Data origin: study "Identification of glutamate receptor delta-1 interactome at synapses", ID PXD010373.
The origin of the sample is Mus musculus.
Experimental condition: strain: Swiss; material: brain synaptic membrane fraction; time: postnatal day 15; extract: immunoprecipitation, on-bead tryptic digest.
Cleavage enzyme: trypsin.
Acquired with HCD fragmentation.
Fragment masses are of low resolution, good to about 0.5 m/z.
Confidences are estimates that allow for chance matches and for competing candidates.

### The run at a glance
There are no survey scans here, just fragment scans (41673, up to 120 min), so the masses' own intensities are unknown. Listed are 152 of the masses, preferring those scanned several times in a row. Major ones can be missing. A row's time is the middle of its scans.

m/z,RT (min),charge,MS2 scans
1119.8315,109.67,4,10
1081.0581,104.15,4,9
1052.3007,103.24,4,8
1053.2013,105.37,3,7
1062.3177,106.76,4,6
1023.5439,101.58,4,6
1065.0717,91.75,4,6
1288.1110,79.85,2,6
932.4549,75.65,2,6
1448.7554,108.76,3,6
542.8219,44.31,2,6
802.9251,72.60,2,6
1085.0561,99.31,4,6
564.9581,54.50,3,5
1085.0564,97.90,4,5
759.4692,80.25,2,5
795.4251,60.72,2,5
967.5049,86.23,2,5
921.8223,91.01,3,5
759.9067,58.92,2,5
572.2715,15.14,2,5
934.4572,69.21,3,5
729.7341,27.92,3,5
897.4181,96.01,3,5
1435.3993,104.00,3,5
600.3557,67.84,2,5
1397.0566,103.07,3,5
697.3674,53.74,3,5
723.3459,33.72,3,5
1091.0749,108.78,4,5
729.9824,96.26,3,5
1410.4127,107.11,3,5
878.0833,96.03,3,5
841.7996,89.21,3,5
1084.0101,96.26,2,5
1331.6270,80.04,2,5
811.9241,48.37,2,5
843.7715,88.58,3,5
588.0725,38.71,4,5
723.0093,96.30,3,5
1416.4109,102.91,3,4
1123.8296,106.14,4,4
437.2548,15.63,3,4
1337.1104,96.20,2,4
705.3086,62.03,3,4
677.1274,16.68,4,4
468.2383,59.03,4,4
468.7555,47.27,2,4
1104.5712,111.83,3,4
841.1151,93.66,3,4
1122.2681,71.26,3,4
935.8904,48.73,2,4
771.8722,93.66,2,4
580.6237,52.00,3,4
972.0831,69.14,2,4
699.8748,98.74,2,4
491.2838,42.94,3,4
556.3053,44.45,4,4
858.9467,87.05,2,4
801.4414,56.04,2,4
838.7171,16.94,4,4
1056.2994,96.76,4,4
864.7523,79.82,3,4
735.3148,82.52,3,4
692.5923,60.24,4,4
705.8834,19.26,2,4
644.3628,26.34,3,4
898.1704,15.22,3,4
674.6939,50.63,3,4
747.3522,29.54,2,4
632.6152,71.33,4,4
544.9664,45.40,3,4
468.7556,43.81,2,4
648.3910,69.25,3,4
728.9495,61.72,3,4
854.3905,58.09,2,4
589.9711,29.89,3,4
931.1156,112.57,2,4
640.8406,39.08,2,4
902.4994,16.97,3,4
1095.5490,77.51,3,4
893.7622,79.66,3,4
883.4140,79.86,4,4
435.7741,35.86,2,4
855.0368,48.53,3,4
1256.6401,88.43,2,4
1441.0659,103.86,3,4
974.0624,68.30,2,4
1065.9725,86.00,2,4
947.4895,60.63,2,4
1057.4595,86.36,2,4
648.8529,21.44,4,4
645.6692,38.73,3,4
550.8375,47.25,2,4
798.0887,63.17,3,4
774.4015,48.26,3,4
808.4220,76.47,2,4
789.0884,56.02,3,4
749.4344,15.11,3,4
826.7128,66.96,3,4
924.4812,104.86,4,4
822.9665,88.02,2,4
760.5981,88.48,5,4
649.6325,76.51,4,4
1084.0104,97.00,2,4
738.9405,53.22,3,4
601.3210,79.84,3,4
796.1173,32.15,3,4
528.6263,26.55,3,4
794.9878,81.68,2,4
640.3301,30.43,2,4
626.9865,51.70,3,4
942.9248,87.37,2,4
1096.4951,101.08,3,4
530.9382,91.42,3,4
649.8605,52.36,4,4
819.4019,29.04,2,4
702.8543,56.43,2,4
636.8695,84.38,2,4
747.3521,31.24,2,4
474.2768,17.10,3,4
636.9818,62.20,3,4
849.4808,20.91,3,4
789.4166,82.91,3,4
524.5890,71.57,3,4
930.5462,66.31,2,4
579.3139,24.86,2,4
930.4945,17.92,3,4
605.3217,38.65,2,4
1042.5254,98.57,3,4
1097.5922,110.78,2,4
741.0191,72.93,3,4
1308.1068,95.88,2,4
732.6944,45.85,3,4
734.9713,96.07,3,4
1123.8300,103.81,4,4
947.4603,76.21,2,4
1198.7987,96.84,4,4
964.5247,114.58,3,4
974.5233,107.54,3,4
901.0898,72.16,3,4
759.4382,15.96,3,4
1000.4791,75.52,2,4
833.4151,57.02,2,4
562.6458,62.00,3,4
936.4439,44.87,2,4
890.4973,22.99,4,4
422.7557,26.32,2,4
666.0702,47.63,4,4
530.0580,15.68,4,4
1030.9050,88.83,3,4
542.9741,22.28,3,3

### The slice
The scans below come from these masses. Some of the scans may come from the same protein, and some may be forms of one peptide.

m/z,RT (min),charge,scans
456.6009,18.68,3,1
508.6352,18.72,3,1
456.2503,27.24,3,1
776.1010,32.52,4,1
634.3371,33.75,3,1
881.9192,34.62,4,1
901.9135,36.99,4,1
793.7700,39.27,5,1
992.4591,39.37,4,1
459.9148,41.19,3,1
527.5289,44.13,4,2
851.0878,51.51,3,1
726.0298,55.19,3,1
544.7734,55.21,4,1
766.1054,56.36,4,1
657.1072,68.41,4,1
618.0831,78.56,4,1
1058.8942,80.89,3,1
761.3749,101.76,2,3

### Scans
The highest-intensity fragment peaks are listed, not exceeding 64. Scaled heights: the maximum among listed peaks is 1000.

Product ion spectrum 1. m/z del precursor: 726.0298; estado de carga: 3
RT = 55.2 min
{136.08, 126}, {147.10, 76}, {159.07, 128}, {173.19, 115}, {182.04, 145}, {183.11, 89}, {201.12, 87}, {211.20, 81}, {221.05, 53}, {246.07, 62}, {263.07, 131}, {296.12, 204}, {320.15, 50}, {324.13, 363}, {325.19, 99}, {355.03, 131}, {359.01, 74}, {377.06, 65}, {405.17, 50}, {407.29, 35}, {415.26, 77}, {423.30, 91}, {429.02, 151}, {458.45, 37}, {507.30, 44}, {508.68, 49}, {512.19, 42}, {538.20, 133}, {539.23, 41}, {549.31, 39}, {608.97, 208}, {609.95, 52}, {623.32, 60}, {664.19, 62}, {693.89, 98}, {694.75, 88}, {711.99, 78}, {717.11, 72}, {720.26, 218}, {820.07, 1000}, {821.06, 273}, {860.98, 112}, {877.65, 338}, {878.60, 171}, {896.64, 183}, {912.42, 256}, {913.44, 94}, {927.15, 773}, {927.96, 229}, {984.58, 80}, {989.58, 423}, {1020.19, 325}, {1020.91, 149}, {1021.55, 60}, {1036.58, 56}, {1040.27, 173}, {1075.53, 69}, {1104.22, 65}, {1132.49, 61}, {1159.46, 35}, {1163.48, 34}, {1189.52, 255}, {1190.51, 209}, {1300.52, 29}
Call: HWVDPLPDAEGRQIAANMR [strong]
Labelled peaks:
{136.08, 126} "?", {147.10, 76} "?", {159.07, 128} "Imm-W", {173.19, 115} "?", {182.04, 145} "?", {183.11, 89} "?", {201.12, 87} "?", {211.20, 81} "?", {221.05, 53} "?", {246.07, 62} "y4++", {263.07, 131} "?", {296.12, 204} "a2", {320.15, 50} "?", {324.13, 363} "b2", {325.19, 99} "?", {355.03, 131} "?", {359.01, 74} "?", {377.06, 65} "?", {405.17, 50} "b3-H2O", {407.29, 35} "?", {415.26, 77} "?", {423.30, 91} "b3 or b7++", {429.02, 151} "?", {458.45, 37} "?", {507.30, 44} "b9-H2O++", {508.68, 49} "?", {512.19, 42} "?", {538.20, 133} "b4", {539.23, 41} "b4 isotope", {549.31, 39} "?", {608.97, 208} "y11++", {609.95, 52} "?", {623.32, 60} "?", {664.19, 62} "?", {693.89, 98} "?", {694.75, 88} "?", {711.99, 78} "?", {717.11, 72} "?", {720.26, 218} "precursor-H2O+++", {820.07, 1000} "y15++", {821.06, 273} "?", {860.98, 112} "?", {877.65, 338} "y16++", {878.60, 171} "?", {896.64, 183} "?", {912.42, 256} "?", {913.44, 94} "?", {927.15, 773} "y17++", {927.96, 229} "?", {984.58, 80} "?", {989.58, 423} "?", {1020.19, 325} "y18++", {1020.91, 149} "?", {1021.55, 60} "?", {1036.58, 56} "?", {1040.27, 173} "?", {1075.53, 69} "?", {1104.22, 65} "?", {1132.49, 61} "?", {1159.46, 35} "?", {1163.48, 34} "?", {1189.52, 255} "?", {1190.51, 209} "?", {1300.52, 29} "?"

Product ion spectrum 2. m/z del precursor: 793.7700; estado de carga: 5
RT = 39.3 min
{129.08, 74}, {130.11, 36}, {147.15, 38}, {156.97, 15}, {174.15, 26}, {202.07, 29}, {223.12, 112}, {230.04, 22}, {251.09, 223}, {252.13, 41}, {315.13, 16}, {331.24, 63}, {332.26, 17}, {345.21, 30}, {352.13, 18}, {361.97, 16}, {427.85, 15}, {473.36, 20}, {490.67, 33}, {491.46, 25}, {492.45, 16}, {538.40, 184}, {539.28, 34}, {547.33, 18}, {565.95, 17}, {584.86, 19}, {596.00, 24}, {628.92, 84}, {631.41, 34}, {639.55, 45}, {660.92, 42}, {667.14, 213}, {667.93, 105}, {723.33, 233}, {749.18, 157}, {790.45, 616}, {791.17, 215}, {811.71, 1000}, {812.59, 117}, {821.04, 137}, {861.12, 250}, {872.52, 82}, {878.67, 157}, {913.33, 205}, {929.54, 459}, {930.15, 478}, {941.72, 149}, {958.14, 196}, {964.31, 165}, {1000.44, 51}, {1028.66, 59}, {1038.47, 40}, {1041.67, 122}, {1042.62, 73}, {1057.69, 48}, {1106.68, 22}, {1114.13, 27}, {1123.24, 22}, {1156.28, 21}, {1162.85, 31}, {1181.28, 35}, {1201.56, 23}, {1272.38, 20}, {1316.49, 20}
Call: HLTQQDTRPAEQSLDMDDKDYSEADGLSERTTPSK [very strong]
Labelled peaks:
{129.08, 74} "y1-H2O", {130.11, 36} "?", {147.15, 38} "y1", {156.97, 15} "?", {174.15, 26} "?", {202.07, 29} "?", {223.12, 112} "a2", {230.04, 22} "?", {251.09, 223} "b2", {252.13, 41} "?", {315.13, 16} "?", {331.24, 63} "y3", {332.26, 17} "?", {345.21, 30} "y6++", {352.13, 18} "?", {361.97, 16} "?", {427.85, 15} "?", {473.36, 20} "?", {490.67, 33} "b8++", {491.46, 25} "?", {492.45, 16} "?", {538.40, 184} "y10++", {539.28, 34} "?", {547.33, 18} "?", {565.95, 17} "?", {584.86, 19} "?", {596.00, 24} "y11++", {628.92, 84} "y17+++", {631.41, 34} "y12++", {639.55, 45} "b11++", {660.92, 42} "?", {667.14, 213} "y18+++", {667.93, 105} "?", {723.33, 233} "b6", {749.18, 157} "y20+++", {790.45, 616} "precursor-H2O^5", {791.17, 215} "?", {811.71, 1000} "?", {812.59, 117} "?", {821.04, 137} "y15++", {861.12, 250} "b15++", {872.52, 82} "?", {878.67, 157} "y16++", {913.33, 205} "?", {929.54, 459} "?", {930.15, 478} "?", {941.72, 149} "?", {958.14, 196} "?", {964.31, 165} "b25+++", {1000.44, 51} "?", {1028.66, 59} "?", {1038.47, 40} "?", {1041.67, 122} "b18++", {1042.62, 73} "?", {1057.69, 48} "?", {1106.68, 22} "?", {1114.13, 27} "?", {1123.24, 22} "y20++", {1156.28, 21} "?", {1162.85, 31} "?", {1181.28, 35} "?", {1201.56, 23} "?", {1272.38, 20} "?", {1316.49, 20} "?"

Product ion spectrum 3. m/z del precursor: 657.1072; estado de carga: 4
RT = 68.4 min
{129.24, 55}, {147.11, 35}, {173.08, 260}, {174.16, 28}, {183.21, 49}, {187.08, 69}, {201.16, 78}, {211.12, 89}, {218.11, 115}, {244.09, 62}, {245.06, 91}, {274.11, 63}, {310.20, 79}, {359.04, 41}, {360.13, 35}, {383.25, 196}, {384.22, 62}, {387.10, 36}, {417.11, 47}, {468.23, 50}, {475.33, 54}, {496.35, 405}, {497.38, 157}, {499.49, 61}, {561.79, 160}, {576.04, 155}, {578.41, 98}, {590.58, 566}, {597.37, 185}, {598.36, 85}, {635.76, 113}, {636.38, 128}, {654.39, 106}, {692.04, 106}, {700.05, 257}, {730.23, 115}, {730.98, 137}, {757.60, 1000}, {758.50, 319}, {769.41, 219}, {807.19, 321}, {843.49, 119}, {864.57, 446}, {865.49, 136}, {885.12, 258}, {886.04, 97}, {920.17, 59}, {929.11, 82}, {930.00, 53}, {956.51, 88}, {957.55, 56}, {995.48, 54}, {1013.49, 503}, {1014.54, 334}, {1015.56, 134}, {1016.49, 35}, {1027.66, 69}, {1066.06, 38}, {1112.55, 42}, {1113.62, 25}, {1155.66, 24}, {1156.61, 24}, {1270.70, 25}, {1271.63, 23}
Call: RIIITGDEDVDQDQALALAIKEAK [very strong]
Labelled peaks:
{129.24, 55} "?", {147.11, 35} "y1", {173.08, 260} "?", {174.16, 28} "?", {183.21, 49} "?", {187.08, 69} "?", {201.16, 78} "y2-NH3", {211.12, 89} "?", {218.11, 115} "y2", {244.09, 62} "?", {245.06, 91} "?", {274.11, 63} "?", {310.20, 79} "?", {359.04, 41} "?", {360.13, 35} "?", {383.25, 196} "b3", {384.22, 62} "b3 isotope", {387.10, 36} "?", {417.11, 47} "?", {468.23, 50} "?", {475.33, 54} "y4", {496.35, 405} "b4", {497.38, 157} "b4 isotope", {499.49, 61} "?", {561.79, 160} "?", {576.04, 155} "?", {578.41, 98} "y11++", {590.58, 566} "?", {597.37, 185} "b5", {598.36, 85} "b5 isotope", {635.76, 113} "y12++", {636.38, 128} "?", {654.39, 106} "b6", {692.04, 106} "?", {700.05, 257} "y13++", {730.23, 115} "?", {730.98, 137} "?", {757.60, 1000} "y14++", {758.50, 319} "?", {769.41, 219} "b7", {807.19, 321} "y15++", {843.49, 119} "y8", {864.57, 446} "y16++", {865.49, 136} "?", {885.12, 258} "?", {886.04, 97} "?", {920.17, 59} "?", {929.11, 82} "y17++", {930.00, 53} "?", {956.51, 88} "y9", {957.55, 56} "y9 isotope", {995.48, 54} "b9-H2O", {1013.49, 503} "b9", {1014.54, 334} "b9 isotope", {1015.56, 134} "?", {1016.49, 35} "?", {1027.66, 69} "y10", {1066.06, 38} "?", {1112.55, 42} "b10", {1113.62, 25} "b10 isotope", {1155.66, 24} "y11", {1156.61, 24} "?", {1270.70, 25} "y12", {1271.63, 23} "y12 isotope"

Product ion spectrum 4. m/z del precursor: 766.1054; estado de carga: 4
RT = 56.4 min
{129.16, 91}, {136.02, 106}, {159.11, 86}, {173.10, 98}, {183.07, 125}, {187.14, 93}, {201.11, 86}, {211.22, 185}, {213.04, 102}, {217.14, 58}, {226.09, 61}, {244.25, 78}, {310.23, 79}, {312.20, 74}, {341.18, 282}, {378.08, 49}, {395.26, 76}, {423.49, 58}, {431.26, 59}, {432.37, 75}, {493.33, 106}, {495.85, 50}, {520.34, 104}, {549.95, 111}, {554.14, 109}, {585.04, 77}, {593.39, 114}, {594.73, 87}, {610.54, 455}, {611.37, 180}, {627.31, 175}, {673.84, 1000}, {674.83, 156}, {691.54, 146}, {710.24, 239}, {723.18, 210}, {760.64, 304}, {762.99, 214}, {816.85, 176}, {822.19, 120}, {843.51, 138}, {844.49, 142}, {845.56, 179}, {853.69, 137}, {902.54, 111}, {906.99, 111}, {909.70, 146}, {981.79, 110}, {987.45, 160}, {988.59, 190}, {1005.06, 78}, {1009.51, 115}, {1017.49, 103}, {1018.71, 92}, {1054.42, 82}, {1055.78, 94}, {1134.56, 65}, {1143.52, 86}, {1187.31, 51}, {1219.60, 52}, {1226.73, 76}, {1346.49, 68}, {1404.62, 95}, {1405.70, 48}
Call: GSHRPDYTALSSGDMGGQTGVDFDPATPPK [strong]
Labelled peaks:
{129.16, 91} "y1-H2O", {136.02, 106} "Imm-Y", {159.11, 86} "?", {173.10, 98} "?", {183.07, 125} "?", {187.14, 93} "?", {201.11, 86} "?", {211.22, 185} "?", {213.04, 102} "?", {217.14, 58} "?", {226.09, 61} "y2-H2O", {244.25, 78} "y2", {310.23, 79} "?", {312.20, 74} "?", {341.18, 282} "y3", {378.08, 49} "?", {395.26, 76} "?", {423.49, 58} "?", {431.26, 59} "?", {432.37, 75} "?", {493.33, 106} "b9++", {495.85, 50} "?", {520.34, 104} "?", {549.95, 111} "b10++", {554.14, 109} "?", {585.04, 77} "?", {593.39, 114} "b11++ or y6-NH3", {594.73, 87} "?", {610.54, 455} "y6", {611.37, 180} "y6 isotope", {627.31, 175} "?", {673.84, 1000} "?", {674.83, 156} "?", {691.54, 146} "?", {710.24, 239} "?", {723.18, 210} "b14++", {760.64, 304} "?", {762.99, 214} "?", {816.85, 176} "b16++", {822.19, 120} "?", {843.51, 138} "?", {844.49, 142} "?", {845.56, 179} "b17++", {853.69, 137} "?", {902.54, 111} "?", {906.99, 111} "?", {909.70, 146} "b18++", {981.79, 110} "?", {987.45, 160} "y9", {988.59, 190} "b20++", {1005.06, 78} "?", {1009.51, 115} "?", {1017.49, 103} "?", {1018.71, 92} "?", {1054.42, 82} "?", {1055.78, 94} "?", {1134.56, 65} "?", {1143.52, 86} "y11", {1187.31, 51} "?", {1219.60, 52} "?", {1226.73, 76} "?", {1346.49, 68} "?", {1404.62, 95} "?", {1405.70, 48} "?"

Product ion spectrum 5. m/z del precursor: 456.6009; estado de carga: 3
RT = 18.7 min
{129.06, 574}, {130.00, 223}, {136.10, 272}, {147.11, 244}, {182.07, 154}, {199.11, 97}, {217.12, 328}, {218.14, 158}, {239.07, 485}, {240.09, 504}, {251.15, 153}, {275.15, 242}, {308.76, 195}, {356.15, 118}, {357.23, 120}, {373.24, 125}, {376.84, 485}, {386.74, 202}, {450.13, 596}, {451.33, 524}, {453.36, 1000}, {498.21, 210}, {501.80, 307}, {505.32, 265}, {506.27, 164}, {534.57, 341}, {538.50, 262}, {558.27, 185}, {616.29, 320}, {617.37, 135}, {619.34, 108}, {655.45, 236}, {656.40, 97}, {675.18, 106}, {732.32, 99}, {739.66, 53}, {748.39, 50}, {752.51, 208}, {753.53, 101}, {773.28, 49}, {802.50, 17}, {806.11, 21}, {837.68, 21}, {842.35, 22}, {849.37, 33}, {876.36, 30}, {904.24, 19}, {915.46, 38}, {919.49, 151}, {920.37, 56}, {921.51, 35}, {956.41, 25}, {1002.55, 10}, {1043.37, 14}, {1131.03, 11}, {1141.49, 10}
Call: KEETQPPVALKK [moderate]
Labelled peaks:
{129.06, 574} "y1-H2O", {130.00, 223} "?", {136.10, 272} "?", {147.11, 244} "y1", {182.07, 154} "?", {199.11, 97} "?", {217.12, 328} "?", {218.14, 158} "?", {239.07, 485} "?", {240.09, 504} "b2-H2O", {251.15, 153} "?", {275.15, 242} "y2", {308.76, 195} "b5++", {356.15, 118} "?", {357.23, 120} "b6++", {373.24, 125} "?", {376.84, 485} "y7++", {386.74, 202} "?", {450.13, 596} "?", {451.33, 524} "?", {453.36, 1000} "?", {498.21, 210} "?", {501.80, 307} "?", {505.32, 265} "?", {506.27, 164} "?", {534.57, 341} "?", {538.50, 262} "b10-H2O++", {558.27, 185} "y5", {616.29, 320} "b5", {617.37, 135} "b5 isotope", {619.34, 108} "?", {655.45, 236} "y6", {656.40, 97} "y6 isotope", {675.18, 106} "?", {732.32, 99} "?", {739.66, 53} "?", {748.39, 50} "?", {752.51, 208} "y7", {753.53, 101} "y7 isotope", {773.28, 49} "?", {802.50, 17} "?", {806.11, 21} "?", {837.68, 21} "?", {842.35, 22} "?", {849.37, 33} "?", {876.36, 30} "?", {904.24, 19} "?", {915.46, 38} "?", {919.49, 151} "?", {920.37, 56} "?", {921.51, 35} "?", {956.41, 25} "?", {1002.55, 10} "?", {1043.37, 14} "?", {1131.03, 11} "?", {1141.49, 10} "?"

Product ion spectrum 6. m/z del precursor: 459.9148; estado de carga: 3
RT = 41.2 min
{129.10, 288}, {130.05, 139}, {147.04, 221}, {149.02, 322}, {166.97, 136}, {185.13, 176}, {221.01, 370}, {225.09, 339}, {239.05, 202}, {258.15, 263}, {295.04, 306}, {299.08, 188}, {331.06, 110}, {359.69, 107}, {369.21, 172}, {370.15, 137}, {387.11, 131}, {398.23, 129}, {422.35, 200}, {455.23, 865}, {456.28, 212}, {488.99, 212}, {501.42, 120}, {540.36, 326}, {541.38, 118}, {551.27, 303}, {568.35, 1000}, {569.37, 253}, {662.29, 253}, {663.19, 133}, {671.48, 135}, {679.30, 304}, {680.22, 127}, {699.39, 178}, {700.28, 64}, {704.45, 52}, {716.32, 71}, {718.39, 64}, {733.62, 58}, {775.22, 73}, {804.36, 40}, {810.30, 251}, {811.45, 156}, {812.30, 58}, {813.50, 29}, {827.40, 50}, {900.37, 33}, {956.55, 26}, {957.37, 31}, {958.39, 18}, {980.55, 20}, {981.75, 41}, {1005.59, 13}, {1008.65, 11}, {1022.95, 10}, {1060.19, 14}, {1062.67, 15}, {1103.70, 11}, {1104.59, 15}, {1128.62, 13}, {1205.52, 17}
Call: RLQGLMQEFQK [very strong]
Labelled peaks:
{129.10, 288} "a1 or y1-H2O", {130.05, 139} "?", {147.04, 221} "y1", {149.02, 322} "?", {166.97, 136} "?", {185.13, 176} "?", {221.01, 370} "?", {225.09, 339} "?", {239.05, 202} "?", {258.15, 263} "y2-NH3", {295.04, 306} "?", {299.08, 188} "?", {331.06, 110} "?", {359.69, 107} "?", {369.21, 172} "?", {370.15, 137} "?", {387.11, 131} "?", {398.23, 129} "b3", {422.35, 200} "y3", {455.23, 865} "b4", {456.28, 212} "b4 isotope", {488.99, 212} "?", {501.42, 120} "?", {540.36, 326} "?", {541.38, 118} "?", {551.27, 303} "y4", {568.35, 1000} "b5", {569.37, 253} "b5 isotope", {662.29, 253} "y5-NH3", {663.19, 133} "y5-NH3 isotope", {671.48, 135} "?", {679.30, 304} "y5", {680.22, 127} "y5 isotope", {699.39, 178} "b6", {700.28, 64} "b6 isotope", {704.45, 52} "?", {716.32, 71} "?", {718.39, 64} "?", {733.62, 58} "?", {775.22, 73} "?", {804.36, 40} "?", {810.30, 251} "y6", {811.45, 156} "y6 isotope", {812.30, 58} "?", {813.50, 29} "?", {827.40, 50} "b7", {900.37, 33} "?", {956.55, 26} "b8", {957.37, 31} "?", {958.39, 18} "?", {980.55, 20} "y8", {981.75, 41} "?", {1005.59, 13} "?", {1008.65, 11} "?", {1022.95, 10} "?", {1060.19, 14} "?", {1062.67, 15} "?", {1103.70, 11} "?", {1104.59, 15} "?", {1128.62, 13} "?", {1205.52, 17} "?"

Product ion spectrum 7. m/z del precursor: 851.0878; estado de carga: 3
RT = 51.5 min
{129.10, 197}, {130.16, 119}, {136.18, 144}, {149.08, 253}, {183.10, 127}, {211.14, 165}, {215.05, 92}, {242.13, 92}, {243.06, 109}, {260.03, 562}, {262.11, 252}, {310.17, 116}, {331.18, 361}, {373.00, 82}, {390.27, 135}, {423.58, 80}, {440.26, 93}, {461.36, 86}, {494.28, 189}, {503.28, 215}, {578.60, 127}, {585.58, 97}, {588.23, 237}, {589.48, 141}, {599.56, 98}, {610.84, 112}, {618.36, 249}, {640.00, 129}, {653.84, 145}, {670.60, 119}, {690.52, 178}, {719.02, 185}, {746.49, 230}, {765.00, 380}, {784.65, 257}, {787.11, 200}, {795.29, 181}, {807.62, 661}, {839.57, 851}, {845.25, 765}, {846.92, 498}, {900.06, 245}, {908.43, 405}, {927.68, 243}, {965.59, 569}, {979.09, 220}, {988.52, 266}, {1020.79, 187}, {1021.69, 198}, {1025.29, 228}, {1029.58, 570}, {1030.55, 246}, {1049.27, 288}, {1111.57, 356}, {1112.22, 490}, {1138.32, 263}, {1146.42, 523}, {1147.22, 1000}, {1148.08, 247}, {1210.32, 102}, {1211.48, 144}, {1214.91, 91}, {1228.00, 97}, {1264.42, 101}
Call: MQAYQDIKAKEEQELQDIQSR [very strong]
Labelled peaks:
{129.10, 197} "?", {130.16, 119} "?", {136.18, 144} "Imm-Y", {149.08, 253} "?", {183.10, 127} "?", {211.14, 165} "?", {215.05, 92} "?", {242.13, 92} "b2-H2O", {243.06, 109} "b2-NH3", {260.03, 562} "b2", {262.11, 252} "y2", {310.17, 116} "?", {331.18, 361} "b3", {373.00, 82} "?", {390.27, 135} "y3", {423.58, 80} "?", {440.26, 93} "?", {461.36, 86} "?", {494.28, 189} "b4", {503.28, 215} "y4", {578.60, 127} "?", {585.58, 97} "?", {588.23, 237} "?", {589.48, 141} "?", {599.56, 98} "?", {610.84, 112} "?", {618.36, 249} "y5", {640.00, 129} "?", {653.84, 145} "b11++", {670.60, 119} "?", {690.52, 178} "?", {719.02, 185} "?", {746.49, 230} "y6", {765.00, 380} "y19+++", {784.65, 257} "?", {787.11, 200} "?", {795.29, 181} "?", {807.62, 661} "y20+++", {839.57, 851} "?", {845.25, 765} "precursor-H2O+++", {846.92, 498} "b14++", {900.06, 245} "?", {908.43, 405} "y15++", {927.68, 243} "?", {965.59, 569} "y16++", {979.09, 220} "?", {988.52, 266} "y8", {1020.79, 187} "?", {1021.69, 198} "?", {1025.29, 228} "b17++", {1029.58, 570} "y17++", {1030.55, 246} "?", {1049.27, 288} "?", {1111.57, 356} "?", {1112.22, 490} "?", {1138.32, 263} "?", {1146.42, 523} "y19++", {1147.22, 1000} "?", {1148.08, 247} "?", {1210.32, 102} "?", {1211.48, 144} "?", {1214.91, 91} "?", {1228.00, 97} "?", {1264.42, 101} "?"

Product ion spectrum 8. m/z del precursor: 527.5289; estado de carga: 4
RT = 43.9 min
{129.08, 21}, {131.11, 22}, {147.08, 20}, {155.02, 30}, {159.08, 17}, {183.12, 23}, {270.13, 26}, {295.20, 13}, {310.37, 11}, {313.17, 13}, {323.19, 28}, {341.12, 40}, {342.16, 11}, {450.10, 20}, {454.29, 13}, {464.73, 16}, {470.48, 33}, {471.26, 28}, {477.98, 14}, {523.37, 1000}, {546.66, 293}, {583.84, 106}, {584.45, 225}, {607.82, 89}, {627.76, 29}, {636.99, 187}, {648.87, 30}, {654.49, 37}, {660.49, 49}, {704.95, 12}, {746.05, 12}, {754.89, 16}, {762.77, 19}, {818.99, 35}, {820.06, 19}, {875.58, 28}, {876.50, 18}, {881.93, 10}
Call: QASALIDRPAPFFERSSSK [strong]
Labelled peaks:
{129.08, 21} "y1-H2O", {131.11, 22} "?", {147.08, 20} "?", {155.02, 30} "?", {159.08, 17} "?", {183.12, 23} "b2-NH3", {270.13, 26} "b3-NH3", {295.20, 13} "?", {310.37, 11} "?", {313.17, 13} "?", {323.19, 28} "?", {341.12, 40} "b4-NH3", {342.16, 11} "?", {450.10, 20} "?", {454.29, 13} "?", {464.73, 16} "?", {470.48, 33} "y12+++", {471.26, 28} "?", {477.98, 14} "?", {523.37, 1000} "precursor-H2O++++", {546.66, 293} "y14+++", {583.84, 106} "?", {584.45, 225} "b6", {607.82, 89} "y16+++", {627.76, 29} "?", {636.99, 187} "y17+++", {648.87, 30} "?", {654.49, 37} "?", {660.49, 49} "y18+++", {704.95, 12} "?", {746.05, 12} "?", {754.89, 16} "?", {762.77, 19} "?", {818.99, 35} "y14++", {820.06, 19} "?", {875.58, 28} "y15++", {876.50, 18} "?", {881.93, 10} "?"

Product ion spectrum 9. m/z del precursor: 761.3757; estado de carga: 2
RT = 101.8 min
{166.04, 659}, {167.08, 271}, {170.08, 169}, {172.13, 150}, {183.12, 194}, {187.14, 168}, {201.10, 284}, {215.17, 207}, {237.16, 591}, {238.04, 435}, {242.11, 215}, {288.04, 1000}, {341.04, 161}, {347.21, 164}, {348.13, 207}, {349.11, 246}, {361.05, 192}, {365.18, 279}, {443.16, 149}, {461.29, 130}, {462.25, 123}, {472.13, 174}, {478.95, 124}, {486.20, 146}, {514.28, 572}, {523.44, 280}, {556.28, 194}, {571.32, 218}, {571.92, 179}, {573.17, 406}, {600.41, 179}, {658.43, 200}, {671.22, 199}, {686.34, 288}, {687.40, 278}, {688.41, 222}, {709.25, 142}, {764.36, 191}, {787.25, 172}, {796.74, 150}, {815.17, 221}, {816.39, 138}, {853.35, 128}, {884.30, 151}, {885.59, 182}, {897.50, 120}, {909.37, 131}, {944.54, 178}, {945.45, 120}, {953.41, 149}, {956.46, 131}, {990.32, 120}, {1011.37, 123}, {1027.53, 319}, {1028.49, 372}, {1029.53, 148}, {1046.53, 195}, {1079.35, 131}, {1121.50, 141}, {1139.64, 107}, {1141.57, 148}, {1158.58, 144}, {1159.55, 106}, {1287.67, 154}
Call: none found

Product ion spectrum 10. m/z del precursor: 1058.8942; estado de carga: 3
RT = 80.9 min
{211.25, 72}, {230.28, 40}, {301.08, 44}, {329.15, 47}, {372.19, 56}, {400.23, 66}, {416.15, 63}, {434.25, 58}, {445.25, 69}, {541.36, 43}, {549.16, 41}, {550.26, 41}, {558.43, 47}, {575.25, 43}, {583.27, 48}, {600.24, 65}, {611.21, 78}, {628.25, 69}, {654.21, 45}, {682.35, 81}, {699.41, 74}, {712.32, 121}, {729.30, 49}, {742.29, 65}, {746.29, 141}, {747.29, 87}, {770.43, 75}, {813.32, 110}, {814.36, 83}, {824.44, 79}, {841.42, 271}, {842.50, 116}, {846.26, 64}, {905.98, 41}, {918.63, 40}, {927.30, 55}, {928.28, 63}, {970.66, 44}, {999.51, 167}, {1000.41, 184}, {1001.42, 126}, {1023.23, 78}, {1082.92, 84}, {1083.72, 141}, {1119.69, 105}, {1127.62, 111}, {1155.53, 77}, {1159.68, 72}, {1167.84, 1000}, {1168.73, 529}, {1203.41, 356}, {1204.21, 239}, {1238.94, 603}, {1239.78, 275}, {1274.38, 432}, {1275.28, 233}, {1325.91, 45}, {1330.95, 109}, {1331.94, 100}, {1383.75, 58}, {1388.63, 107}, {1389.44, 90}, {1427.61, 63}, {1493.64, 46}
Call: VDNADLAAAPGLEQVKEAGVVNGDPVSLGIQK [strong]
Labelled peaks:
{211.25, 72} "?", {230.28, 40} "?", {301.08, 44} "a3", {329.15, 47} "b3", {372.19, 56} "a4", {400.23, 66} "b4", {416.15, 63} "?", {434.25, 58} "?", {445.25, 69} "y4", {541.36, 43} "y5-NH3", {549.16, 41} "?", {550.26, 41} "?", {558.43, 47} "y5", {575.25, 43} "?", {583.27, 48} "?", {600.24, 65} "?", {611.21, 78} "b6-NH3", {628.25, 69} "b6", {654.21, 45} "?", {682.35, 81} "b7-NH3", {699.41, 74} "b7", {712.32, 121} "?", {729.30, 49} "?", {742.29, 65} "?", {746.29, 141} "?", {747.29, 87} "?", {770.43, 75} "b8", {813.32, 110} "a9", {814.36, 83} "?", {824.44, 79} "?", {841.42, 271} "b9 or y8", {842.50, 116} "?", {846.26, 64} "?", {905.98, 41} "?", {918.63, 40} "?", {927.30, 55} "?", {928.28, 63} "?", {970.66, 44} "?", {999.51, 167} "?", {1000.41, 184} "?", {1001.42, 126} "?", {1023.23, 78} "?", {1082.92, 84} "?", {1083.72, 141} "?", {1119.69, 105} "?", {1127.62, 111} "y11", {1155.53, 77} "?", {1159.68, 72} "?", {1167.84, 1000} "y23++ or b24++", {1168.73, 529} "?", {1203.41, 356} "y24++", {1204.21, 239} "?", {1238.94, 603} "y25++", {1239.78, 275} "?", {1274.38, 432} "y26++", {1275.28, 233} "?", {1325.91, 45} "y13", {1330.95, 109} "y27++", {1331.94, 100} "?", {1383.75, 58} "?", {1388.63, 107} "y28++", {1389.44, 90} "?", {1427.61, 63} "?", {1493.64, 46} "?"

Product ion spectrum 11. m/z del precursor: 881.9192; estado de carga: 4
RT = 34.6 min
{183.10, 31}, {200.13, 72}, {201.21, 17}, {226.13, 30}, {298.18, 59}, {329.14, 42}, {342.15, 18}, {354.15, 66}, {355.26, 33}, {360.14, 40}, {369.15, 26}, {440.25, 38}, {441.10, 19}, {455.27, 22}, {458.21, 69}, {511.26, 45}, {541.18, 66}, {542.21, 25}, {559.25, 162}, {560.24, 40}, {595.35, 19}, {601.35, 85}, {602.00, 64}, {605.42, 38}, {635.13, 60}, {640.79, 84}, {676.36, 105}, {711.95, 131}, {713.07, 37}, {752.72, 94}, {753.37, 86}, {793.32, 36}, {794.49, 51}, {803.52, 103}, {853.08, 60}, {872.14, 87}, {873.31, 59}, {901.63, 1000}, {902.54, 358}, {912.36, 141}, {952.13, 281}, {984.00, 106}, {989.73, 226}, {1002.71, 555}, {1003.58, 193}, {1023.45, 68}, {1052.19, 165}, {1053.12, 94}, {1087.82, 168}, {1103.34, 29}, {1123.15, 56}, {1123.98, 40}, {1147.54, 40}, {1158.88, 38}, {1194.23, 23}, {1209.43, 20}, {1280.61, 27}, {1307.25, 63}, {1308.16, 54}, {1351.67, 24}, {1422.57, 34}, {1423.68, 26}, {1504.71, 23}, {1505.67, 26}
Call: AQEETPQQPEAAAAVTTPVTPAGHSHPETNSNEK [very strong]
Labelled peaks:
{183.10, 31} "b2-NH3", {200.13, 72} "b2", {201.21, 17} "?", {226.13, 30} "?", {298.18, 59} "?", {329.14, 42} "b3", {342.15, 18} "?", {354.15, 66} "?", {355.26, 33} "?", {360.14, 40} "?", {369.15, 26} "?", {440.25, 38} "b4-H2O", {441.10, 19} "?", {455.27, 22} "?", {458.21, 69} "b4", {511.26, 45} "?", {541.18, 66} "b5-H2O", {542.21, 25} "?", {559.25, 162} "b5", {560.24, 40} "b5 isotope", {595.35, 19} "?", {601.35, 85} "y17+++", {602.00, 64} "?", {605.42, 38} "?", {635.13, 60} "y18+++", {640.79, 84} "?", {676.36, 105} "b13++", {711.95, 131} "b14++", {713.07, 37} "?", {752.72, 94} "?", {753.37, 86} "?", {793.32, 36} "?", {794.49, 51} "?", {803.52, 103} "y15++ or y7-H2O", {853.08, 60} "y16++", {872.14, 87} "y26+++", {873.31, 59} "?", {901.63, 1000} "y17++", {902.54, 358} "?", {912.36, 141} "b8", {952.13, 281} "y18++", {984.00, 106} "?", {989.73, 226} "y29+++", {1002.71, 555} "y19++", {1003.58, 193} "?", {1023.45, 68} "?", {1052.19, 165} "y20++", {1053.12, 94} "?", {1087.82, 168} "y21++", {1103.34, 29} "?", {1123.15, 56} "y22++", {1123.98, 40} "?", {1147.54, 40} "?", {1158.88, 38} "y23++", {1194.23, 23} "y24++", {1209.43, 20} "b11", {1280.61, 27} "b12", {1307.25, 63} "y26++", {1308.16, 54} "?", {1351.67, 24} "b13", {1422.57, 34} "b14", {1423.68, 26} "b14 isotope", {1504.71, 23} "?", {1505.67, 26} "?"

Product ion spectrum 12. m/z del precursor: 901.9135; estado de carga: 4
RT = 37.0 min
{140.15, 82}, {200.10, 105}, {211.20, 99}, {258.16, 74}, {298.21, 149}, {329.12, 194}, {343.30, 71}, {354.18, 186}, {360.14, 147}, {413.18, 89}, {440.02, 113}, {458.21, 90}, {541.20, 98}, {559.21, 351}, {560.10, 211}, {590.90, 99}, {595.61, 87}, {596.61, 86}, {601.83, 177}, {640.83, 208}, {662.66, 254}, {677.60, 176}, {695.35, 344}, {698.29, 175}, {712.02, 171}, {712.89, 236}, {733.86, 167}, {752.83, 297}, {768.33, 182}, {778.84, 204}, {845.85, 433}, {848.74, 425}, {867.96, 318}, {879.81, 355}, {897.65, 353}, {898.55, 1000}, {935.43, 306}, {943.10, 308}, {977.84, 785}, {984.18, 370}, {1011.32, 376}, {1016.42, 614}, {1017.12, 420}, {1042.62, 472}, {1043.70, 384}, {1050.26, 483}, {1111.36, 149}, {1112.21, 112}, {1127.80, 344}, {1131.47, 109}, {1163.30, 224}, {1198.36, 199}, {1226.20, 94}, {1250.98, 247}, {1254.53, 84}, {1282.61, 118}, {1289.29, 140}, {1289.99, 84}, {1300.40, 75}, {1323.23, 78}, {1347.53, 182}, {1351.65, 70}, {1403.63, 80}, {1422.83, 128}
Call: AQEETPQQPEAAAAVTT[Phospho]PVTPAGHSHPETNSNEK [very weak]; or AQEETPQQPEAAAAVTTPVT[Phospho]PAGHSHPETNSNEK [very weak]
Labelled peaks (first sequence):
{140.15, 82} "?", {200.10, 105} "b2", {211.20, 99} "?", {258.16, 74} "y2-H2O", {298.21, 149} "?", {329.12, 194} "b3", {343.30, 71} "?", {354.18, 186} "?", {360.14, 147} "?", {413.18, 89} "?", {440.02, 113} "?", {458.21, 90} "b4", {541.20, 98} "b5-H2O", {559.21, 351} "b5", {560.10, 211} "?", {590.90, 99} "?", {595.61, 87} "?", {596.61, 86} "?", {601.83, 177} "?", {640.83, 208} "?", {662.66, 254} "?", {677.60, 176} "?", {695.35, 344} "y19+++", {698.29, 175} "?", {712.02, 171} "b14++", {712.89, 236} "?", {733.86, 167} "?", {752.83, 297} "y14++", {768.33, 182} "?", {778.84, 204} "?", {845.85, 433} "?", {848.74, 425} "?", {867.96, 318} "?", {879.81, 355} "?", {897.65, 353} "precursor-H2O++++", {898.55, 1000} "y26+++", {935.43, 306} "?", {943.10, 308} "y18-H3PO4++", {977.84, 785} "?", {984.18, 370} "y28+++", {1011.32, 376} "?", {1016.42, 614} "y29+++", {1017.12, 420} "?", {1042.62, 472} "y19++", {1043.70, 384} "?", {1050.26, 483} "?", {1111.36, 149} "?", {1112.21, 112} "?", {1127.80, 344} "y21++", {1131.47, 109} "?", {1163.30, 224} "y22++", {1198.36, 199} "y23++", {1226.20, 94} "?", {1250.98, 247} "?", {1254.53, 84} "?", {1282.61, 118} "?", {1289.29, 140} "?", {1289.99, 84} "?", {1300.40, 75} "?", {1323.23, 78} "?", {1347.53, 182} "y26++", {1351.65, 70} "b13", {1403.63, 80} "?", {1422.83, 128} "b14"

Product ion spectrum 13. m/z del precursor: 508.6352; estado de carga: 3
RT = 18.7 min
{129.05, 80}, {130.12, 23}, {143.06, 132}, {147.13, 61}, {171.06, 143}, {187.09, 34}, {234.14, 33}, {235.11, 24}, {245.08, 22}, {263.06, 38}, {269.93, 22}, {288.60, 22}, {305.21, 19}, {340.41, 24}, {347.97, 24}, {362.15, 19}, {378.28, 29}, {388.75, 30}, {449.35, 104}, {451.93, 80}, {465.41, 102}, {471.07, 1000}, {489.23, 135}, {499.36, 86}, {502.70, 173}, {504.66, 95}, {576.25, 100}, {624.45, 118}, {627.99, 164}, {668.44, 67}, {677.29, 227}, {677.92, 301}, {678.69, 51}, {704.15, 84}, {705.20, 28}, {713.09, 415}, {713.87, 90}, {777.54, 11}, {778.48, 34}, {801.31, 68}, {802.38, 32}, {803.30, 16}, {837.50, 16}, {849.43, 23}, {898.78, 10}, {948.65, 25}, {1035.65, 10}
Call: VAVVRTPPKSPSASK [very strong]
Labelled peaks:
{129.05, 80} "y1-H2O", {130.12, 23} "?", {143.06, 132} "a2", {147.13, 61} "y1", {171.06, 143} "b2", {187.09, 34} "?", {234.14, 33} "y2", {235.11, 24} "?", {245.08, 22} "y5++", {263.06, 38} "b5++", {269.93, 22} "?", {288.60, 22} "y6++", {305.21, 19} "y3", {340.41, 24} "?", {347.97, 24} "?", {362.15, 19} "?", {378.28, 29} "?", {388.75, 30} "?", {449.35, 104} "?", {451.93, 80} "y13+++", {465.41, 102} "?", {471.07, 1000} "?", {489.23, 135} "y5", {499.36, 86} "?", {502.70, 173} "precursor-H2O+++", {504.66, 95} "?", {576.25, 100} "y6", {624.45, 118} "?", {627.99, 164} "y12++", {668.44, 67} "y13-H2O++", {677.29, 227} "y13++", {677.92, 301} "?", {678.69, 51} "?", {704.15, 84} "y14-H2O++ or y7", {705.20, 28} "?", {713.09, 415} "y14++", {713.87, 90} "?", {777.54, 11} "?", {778.48, 34} "?", {801.31, 68} "y8", {802.38, 32} "y8 isotope", {803.30, 16} "?", {837.50, 16} "?", {849.43, 23} "?", {898.78, 10} "?", {948.65, 25} "b9", {1035.65, 10} "b10"

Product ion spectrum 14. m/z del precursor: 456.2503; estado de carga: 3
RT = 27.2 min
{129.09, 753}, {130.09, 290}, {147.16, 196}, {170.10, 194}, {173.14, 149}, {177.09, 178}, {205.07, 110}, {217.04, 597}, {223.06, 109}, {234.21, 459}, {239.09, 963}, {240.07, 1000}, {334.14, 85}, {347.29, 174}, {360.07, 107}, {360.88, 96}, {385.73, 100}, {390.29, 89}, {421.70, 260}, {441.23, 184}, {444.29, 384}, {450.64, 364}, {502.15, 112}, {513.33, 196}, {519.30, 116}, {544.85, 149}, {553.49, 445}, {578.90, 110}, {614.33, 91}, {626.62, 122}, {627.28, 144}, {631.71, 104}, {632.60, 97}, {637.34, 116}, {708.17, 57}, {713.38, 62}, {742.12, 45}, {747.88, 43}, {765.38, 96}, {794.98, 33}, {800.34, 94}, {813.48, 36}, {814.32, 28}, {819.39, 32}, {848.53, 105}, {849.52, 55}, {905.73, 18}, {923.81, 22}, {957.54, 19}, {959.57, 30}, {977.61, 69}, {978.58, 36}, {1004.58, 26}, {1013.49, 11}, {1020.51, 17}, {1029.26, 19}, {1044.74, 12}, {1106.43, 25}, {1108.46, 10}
Call: NFKEEFKPLSK [very strong]
Labelled peaks:
{129.09, 753} "y1-H2O", {130.09, 290} "?", {147.16, 196} "y1", {170.10, 194} "?", {173.14, 149} "?", {177.09, 178} "?", {205.07, 110} "?", {217.04, 597} "?", {223.06, 109} "?", {234.21, 459} "y2", {239.09, 963} "?", {240.07, 1000} "?", {334.14, 85} "?", {347.29, 174} "y3", {360.07, 107} "y6++", {360.88, 96} "?", {385.73, 100} "?", {390.29, 89} "b3", {421.70, 260} "?", {441.23, 184} "?", {444.29, 384} "y4", {450.64, 364} "precursor-H2O+++", {502.15, 112} "?", {513.33, 196} "?", {519.30, 116} "b4", {544.85, 149} "?", {553.49, 445} "y9++", {578.90, 110} "?", {614.33, 91} "?", {626.62, 122} "?", {627.28, 144} "y10++", {631.71, 104} "?", {632.60, 97} "?", {637.34, 116} "?", {708.17, 57} "?", {713.38, 62} "?", {742.12, 45} "?", {747.88, 43} "?", {765.38, 96} "?", {794.98, 33} "?", {800.34, 94} "?", {813.48, 36} "?", {814.32, 28} "?", {819.39, 32} "?", {848.53, 105} "y7", {849.52, 55} "y7 isotope", {905.73, 18} "?", {923.81, 22} "?", {957.54, 19} "?", {959.57, 30} "y8-H2O", {977.61, 69} "y8", {978.58, 36} "y8 isotope", {1004.58, 26} "?", {1013.49, 11} "?", {1020.51, 17} "b8", {1029.26, 19} "?", {1044.74, 12} "?", {1106.43, 25} "?", {1108.46, 10} "?"

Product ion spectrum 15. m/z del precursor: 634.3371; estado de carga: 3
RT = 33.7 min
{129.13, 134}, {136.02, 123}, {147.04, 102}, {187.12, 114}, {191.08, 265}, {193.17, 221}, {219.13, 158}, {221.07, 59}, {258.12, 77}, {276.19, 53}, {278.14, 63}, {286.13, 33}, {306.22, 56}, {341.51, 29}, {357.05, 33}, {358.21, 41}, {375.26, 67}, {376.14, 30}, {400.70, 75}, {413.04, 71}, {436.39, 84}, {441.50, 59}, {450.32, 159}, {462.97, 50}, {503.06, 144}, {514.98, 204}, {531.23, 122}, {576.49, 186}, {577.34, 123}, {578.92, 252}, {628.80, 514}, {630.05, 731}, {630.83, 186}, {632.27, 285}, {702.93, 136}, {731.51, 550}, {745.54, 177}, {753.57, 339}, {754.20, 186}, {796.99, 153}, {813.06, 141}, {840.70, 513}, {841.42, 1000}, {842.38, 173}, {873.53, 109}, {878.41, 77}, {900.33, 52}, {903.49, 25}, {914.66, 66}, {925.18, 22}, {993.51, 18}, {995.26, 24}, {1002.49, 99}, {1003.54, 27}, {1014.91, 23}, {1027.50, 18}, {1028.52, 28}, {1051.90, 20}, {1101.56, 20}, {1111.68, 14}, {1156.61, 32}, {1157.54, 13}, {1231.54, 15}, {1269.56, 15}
Call: KQREEEVEQLTGVVEK [very strong]
Labelled peaks:
{129.13, 134} "y1-H2O or b2++", {136.02, 123} "?", {147.04, 102} "y1", {187.12, 114} "?", {191.08, 265} "?", {193.17, 221} "?", {219.13, 158} "?", {221.07, 59} "?", {258.12, 77} "y2-H2O", {276.19, 53} "y2", {278.14, 63} "?", {286.13, 33} "?", {306.22, 56} "?", {341.51, 29} "?", {357.05, 33} "?", {358.21, 41} "y3-NH3", {375.26, 67} "y3", {376.14, 30} "?", {400.70, 75} "b6++", {413.04, 71} "?", {436.39, 84} "?", {441.50, 59} "?", {450.32, 159} "b7++", {462.97, 50} "?", {503.06, 144} "?", {514.98, 204} "b8++", {531.23, 122} "y5", {576.49, 186} "?", {577.34, 123} "?", {578.92, 252} "b9++", {628.80, 514} "?", {630.05, 731} "?", {630.83, 186} "?", {632.27, 285} "y6", {702.93, 136} "?", {731.51, 550} "?", {745.54, 177} "y7", {753.57, 339} "?", {754.20, 186} "?", {796.99, 153} "?", {813.06, 141} "?", {840.70, 513} "?", {841.42, 1000} "?", {842.38, 173} "?", {873.53, 109} "y8", {878.41, 77} "?", {900.33, 52} "?", {903.49, 25} "?", {914.66, 66} "?", {925.18, 22} "?", {993.51, 18} "?", {995.26, 24} "?", {1002.49, 99} "y9", {1003.54, 27} "y9 isotope", {1014.91, 23} "?", {1027.50, 18} "?", {1028.52, 28} "b8", {1051.90, 20} "?", {1101.56, 20} "y10", {1111.68, 14} "?", {1156.61, 32} "b9", {1157.54, 13} "b9 isotope", {1231.54, 15} "?", {1269.56, 15} "b10"

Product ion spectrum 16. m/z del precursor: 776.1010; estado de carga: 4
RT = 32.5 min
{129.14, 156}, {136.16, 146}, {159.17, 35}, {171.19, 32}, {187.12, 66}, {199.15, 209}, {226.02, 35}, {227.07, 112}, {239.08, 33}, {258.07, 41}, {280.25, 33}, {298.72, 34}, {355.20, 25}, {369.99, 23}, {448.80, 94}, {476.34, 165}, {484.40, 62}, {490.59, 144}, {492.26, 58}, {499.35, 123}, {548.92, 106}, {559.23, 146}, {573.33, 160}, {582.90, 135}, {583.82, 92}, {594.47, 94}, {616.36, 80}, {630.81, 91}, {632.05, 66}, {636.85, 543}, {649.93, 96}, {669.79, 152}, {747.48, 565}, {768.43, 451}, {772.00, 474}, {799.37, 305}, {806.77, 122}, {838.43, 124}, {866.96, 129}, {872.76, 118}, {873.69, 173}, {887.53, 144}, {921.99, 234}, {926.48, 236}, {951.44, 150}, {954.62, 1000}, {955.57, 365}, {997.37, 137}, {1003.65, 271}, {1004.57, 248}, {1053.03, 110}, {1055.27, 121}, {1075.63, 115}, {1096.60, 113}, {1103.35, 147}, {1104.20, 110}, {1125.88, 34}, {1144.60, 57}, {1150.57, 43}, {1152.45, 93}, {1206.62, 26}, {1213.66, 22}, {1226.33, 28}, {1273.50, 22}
Call: no peptide assigned

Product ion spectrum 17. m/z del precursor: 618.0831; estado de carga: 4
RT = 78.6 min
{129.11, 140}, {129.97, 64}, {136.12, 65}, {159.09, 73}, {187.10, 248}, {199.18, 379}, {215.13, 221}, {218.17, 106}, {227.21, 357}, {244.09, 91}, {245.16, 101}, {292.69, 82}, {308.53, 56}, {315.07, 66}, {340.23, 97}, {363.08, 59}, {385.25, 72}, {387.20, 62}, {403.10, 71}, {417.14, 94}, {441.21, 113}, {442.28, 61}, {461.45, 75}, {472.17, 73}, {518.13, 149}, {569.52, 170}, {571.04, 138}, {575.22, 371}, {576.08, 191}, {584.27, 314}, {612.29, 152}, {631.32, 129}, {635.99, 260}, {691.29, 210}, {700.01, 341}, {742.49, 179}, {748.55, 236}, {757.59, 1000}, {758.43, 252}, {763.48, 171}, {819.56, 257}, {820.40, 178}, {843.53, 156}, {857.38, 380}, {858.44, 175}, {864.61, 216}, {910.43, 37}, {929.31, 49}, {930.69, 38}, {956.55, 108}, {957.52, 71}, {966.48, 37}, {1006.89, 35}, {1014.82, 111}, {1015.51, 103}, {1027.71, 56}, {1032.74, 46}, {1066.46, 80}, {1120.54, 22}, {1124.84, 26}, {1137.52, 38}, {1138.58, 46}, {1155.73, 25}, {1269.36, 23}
Compared with scan 3, this peptide measures about 156.10 Da lighter. Shared peaks include scan 3's y2, y8, y10, y11, y12++, y13++, y16++ and y17++. Moved by the same mass: that scan's b3 to 227.21 (b2 here), b4 to 340.23 (b3 here), b5 to 441.21 (b4 here), b9 to 857.38 (b8 here).
Call: IIITGDEDVDQDQALALAIKEAK [very strong]
Labelled peaks:
{129.11, 140} "y1-H2O", {129.97, 64} "?", {136.12, 65} "?", {159.09, 73} "?", {187.10, 248} "?", {199.18, 379} "a2", {215.13, 221} "?", {218.17, 106} "y2", {227.21, 357} "b2", {244.09, 91} "?", {245.16, 101} "?", {292.69, 82} "?", {308.53, 56} "?", {315.07, 66} "?", {340.23, 97} "b3", {363.08, 59} "?", {385.25, 72} "?", {387.20, 62} "?", {403.10, 71} "?", {417.14, 94} "?", {441.21, 113} "b4", {442.28, 61} "?", {461.45, 75} "?", {472.17, 73} "?", {518.13, 149} "?", {569.52, 170} "y11-H2O++", {571.04, 138} "?", {575.22, 371} "?", {576.08, 191} "?", {584.27, 314} "?", {612.29, 152} "?", {631.32, 129} "?", {635.99, 260} "y12++", {691.29, 210} "?", {700.01, 341} "y13++", {742.49, 179} "b7", {748.55, 236} "?", {757.59, 1000} "y14++ or b14++", {758.43, 252} "?", {763.48, 171} "?", {819.56, 257} "?", {820.40, 178} "?", {843.53, 156} "y8", {857.38, 380} "b8", {858.44, 175} "b8 isotope", {864.61, 216} "y16++", {910.43, 37} "?", {929.31, 49} "y17++", {930.69, 38} "?", {956.55, 108} "y9 or b9", {957.52, 71} "?", {966.48, 37} "?", {1006.89, 35} "?", {1014.82, 111} "y19++", {1015.51, 103} "?", {1027.71, 56} "y10", {1032.74, 46} "?", {1066.46, 80} "?", {1120.54, 22} "?", {1124.84, 26} "?", {1137.52, 38} "?", {1138.58, 46} "?", {1155.73, 25} "y11", {1269.36, 23} "?"

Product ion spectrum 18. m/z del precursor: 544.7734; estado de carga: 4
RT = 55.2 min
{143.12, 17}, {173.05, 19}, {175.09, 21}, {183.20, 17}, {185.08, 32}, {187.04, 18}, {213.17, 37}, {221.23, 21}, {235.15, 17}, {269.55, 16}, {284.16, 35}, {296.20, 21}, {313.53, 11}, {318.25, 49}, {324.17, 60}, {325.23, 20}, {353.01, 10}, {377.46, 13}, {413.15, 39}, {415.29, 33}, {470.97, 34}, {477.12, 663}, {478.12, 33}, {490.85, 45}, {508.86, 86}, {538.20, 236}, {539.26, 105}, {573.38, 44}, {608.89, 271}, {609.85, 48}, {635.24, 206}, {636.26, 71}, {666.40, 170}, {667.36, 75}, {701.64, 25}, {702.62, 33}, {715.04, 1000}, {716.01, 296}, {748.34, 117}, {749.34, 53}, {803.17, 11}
The same neutral mass as scan 1, in a different charge state and at about the same time. Shared peaks include scan 1's b2, b4 and y11++.
Call: HWVDPLPDAEGRQIAANMR [very strong]
Labelled peaks:
{143.12, 17} "?", {173.05, 19} "?", {175.09, 21} "y1", {183.20, 17} "?", {185.08, 32} "?", {187.04, 18} "?", {213.17, 37} "?", {221.23, 21} "?", {235.15, 17} "?", {269.55, 16} "?", {284.16, 35} "?", {296.20, 21} "a2", {313.53, 11} "?", {318.25, 49} "b5++", {324.17, 60} "b2", {325.23, 20} "?", {353.01, 10} "?", {377.46, 13} "?", {413.15, 39} "?", {415.29, 33} "?", {470.97, 34} "?", {477.12, 663} "y13+++", {478.12, 33} "?", {490.85, 45} "?", {508.86, 86} "y9++", {538.20, 236} "b4", {539.26, 105} "b4 isotope", {573.38, 44} "y10++", {608.89, 271} "y11++", {609.85, 48} "?", {635.24, 206} "b5", {636.26, 71} "b5 isotope", {666.40, 170} "y12++", {667.36, 75} "?", {701.64, 25} "?", {702.62, 33} "?", {715.04, 1000} "y13++", {716.01, 296} "?", {748.34, 117} "b6", {749.34, 53} "b6 isotope", {803.17, 11} "?"

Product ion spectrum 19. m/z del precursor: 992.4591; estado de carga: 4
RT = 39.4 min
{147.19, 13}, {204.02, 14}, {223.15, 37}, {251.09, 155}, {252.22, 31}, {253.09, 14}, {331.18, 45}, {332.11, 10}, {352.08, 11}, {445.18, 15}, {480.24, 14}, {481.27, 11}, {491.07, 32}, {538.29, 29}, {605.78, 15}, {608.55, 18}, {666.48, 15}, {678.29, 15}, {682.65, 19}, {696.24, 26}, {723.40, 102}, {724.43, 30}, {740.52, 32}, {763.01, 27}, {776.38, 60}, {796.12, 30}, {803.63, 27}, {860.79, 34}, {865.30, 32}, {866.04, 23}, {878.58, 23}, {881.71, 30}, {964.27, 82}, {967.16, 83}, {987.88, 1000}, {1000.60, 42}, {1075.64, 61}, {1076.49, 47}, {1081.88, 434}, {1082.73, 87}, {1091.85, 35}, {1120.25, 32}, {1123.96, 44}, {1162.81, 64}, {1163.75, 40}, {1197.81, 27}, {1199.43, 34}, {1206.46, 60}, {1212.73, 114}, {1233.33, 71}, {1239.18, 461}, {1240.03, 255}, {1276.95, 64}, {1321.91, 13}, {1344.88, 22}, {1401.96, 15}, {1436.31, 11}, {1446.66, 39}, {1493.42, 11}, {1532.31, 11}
Call: HLTQQDTRPAEQSLDMDDKDYSEADGLSERTTPSK isolated at M+2 [strong]
Labelled peaks:
{147.19, 13} "?", {204.02, 14} "?", {223.15, 37} "a2", {251.09, 155} "b2", {252.22, 31} "?", {253.09, 14} "?", {331.18, 45} "y3", {332.11, 10} "?", {352.08, 11} "?", {445.18, 15} "?", {480.24, 14} "b4", {481.27, 11} "?", {491.07, 32} "?", {538.29, 29} "y10++", {605.78, 15} "?", {608.55, 18} "?", {666.48, 15} "?", {678.29, 15} "?", {682.65, 19} "?", {696.24, 26} "?", {723.40, 102} "b6", {724.43, 30} "b6 isotope", {740.52, 32} "?", {763.01, 27} "?", {776.38, 60} "?", {796.12, 30} "?", {803.63, 27} "b14++", {860.79, 34} "?", {865.30, 32} "?", {866.04, 23} "?", {878.58, 23} "y16++", {881.71, 30} "?", {964.27, 82} "b25+++", {967.16, 83} "?", {987.88, 1000} "precursor-H2O++++", {1000.60, 42} "?", {1075.64, 61} "y10", {1076.49, 47} "y10 isotope", {1081.88, 434} "y29+++", {1082.73, 87} "?", {1091.85, 35} "?", {1120.25, 32} "?", {1123.96, 44} "?", {1162.81, 64} "?", {1163.75, 40} "?", {1197.81, 27} "?", {1199.43, 34} "?", {1206.46, 60} "?", {1212.73, 114} "?", {1233.33, 71} "?", {1239.18, 461} "y33+++", {1240.03, 255} "?", {1276.95, 64} "y34+++", {1321.91, 13} "?", {1344.88, 22} "y24++", {1401.96, 15} "?", {1436.31, 11} "?", {1446.66, 39} "?", {1493.42, 11} "?", {1532.31, 11} "?"

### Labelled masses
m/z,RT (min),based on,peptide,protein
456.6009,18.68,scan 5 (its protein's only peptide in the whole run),KEETQPPVALKK (uncertain),"Serbp1, if the peptide is right (rests on one peptide)"
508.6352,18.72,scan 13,VAVVRTPPKSPSASK,Mapt
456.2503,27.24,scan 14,NFKEEFKPLSK,a variant or close relative of Akap9
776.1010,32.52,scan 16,not assigned,-
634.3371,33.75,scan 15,KQREEEVEQLTGVVEK,Akap9
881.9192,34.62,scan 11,AQEETPQQPEAAAAVTTPVTPAGHSHPETNSNEK,Epb41l1
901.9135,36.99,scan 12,AQEETPQQPEAAAAVTT[Phospho]PVTPAGHSHPETNSNEK (only a guess),"Epb41l1, if the peptide is right"
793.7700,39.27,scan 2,HLTQQDTRPAEQSLDMDDKDYSEADGLSERTTPSK,Epb41l1
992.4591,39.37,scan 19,HLTQQDTRPAEQSLDMDDKDYSEADGLSERTTPSK isolated at M+2,Epb41l1
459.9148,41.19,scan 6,RLQGLMQEFQK,Akap9
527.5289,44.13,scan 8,QASALIDRPAPFFERSSSK,Epb41l1
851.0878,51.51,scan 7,MQAYQDIKAKEEQELQDIQSR,Gpm6b
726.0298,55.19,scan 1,HWVDPLPDAEGRQIAANMR,Dhx8
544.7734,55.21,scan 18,HWVDPLPDAEGRQIAANMR,Dhx8
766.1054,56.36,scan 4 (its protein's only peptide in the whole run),GSHRPDYTALSSGDMGGQTGVDFDPATPPK,a variant or close relative of Lzts1 (rests on one peptide)
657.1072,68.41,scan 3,RIIITGDEDVDQDQALALAIKEAK,Epb41l1
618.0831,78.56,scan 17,IIITGDEDVDQDQALALAIKEAK,Epb41l1
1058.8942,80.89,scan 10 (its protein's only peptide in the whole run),VDNADLAAAPGLEQVKEAGVVNGDPVSLGIQK,Custos (rests on one peptide)
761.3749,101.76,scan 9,not assigned,-

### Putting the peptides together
- Scans 2, 3, 8, 11, 17 and 19: 5 peptides of Band 4.1-like protein 1 (Epb41l1, Q9Z2H5). These scans cover residues 14-82, 405-423 and 825-848 of its 879 residues. Scan 12 may belong here too.
- Scans 6, 14 and 15: 3 peptides of A-kinase anchor protein 9 (Akap9, Q70FJ1) or of its close relatives.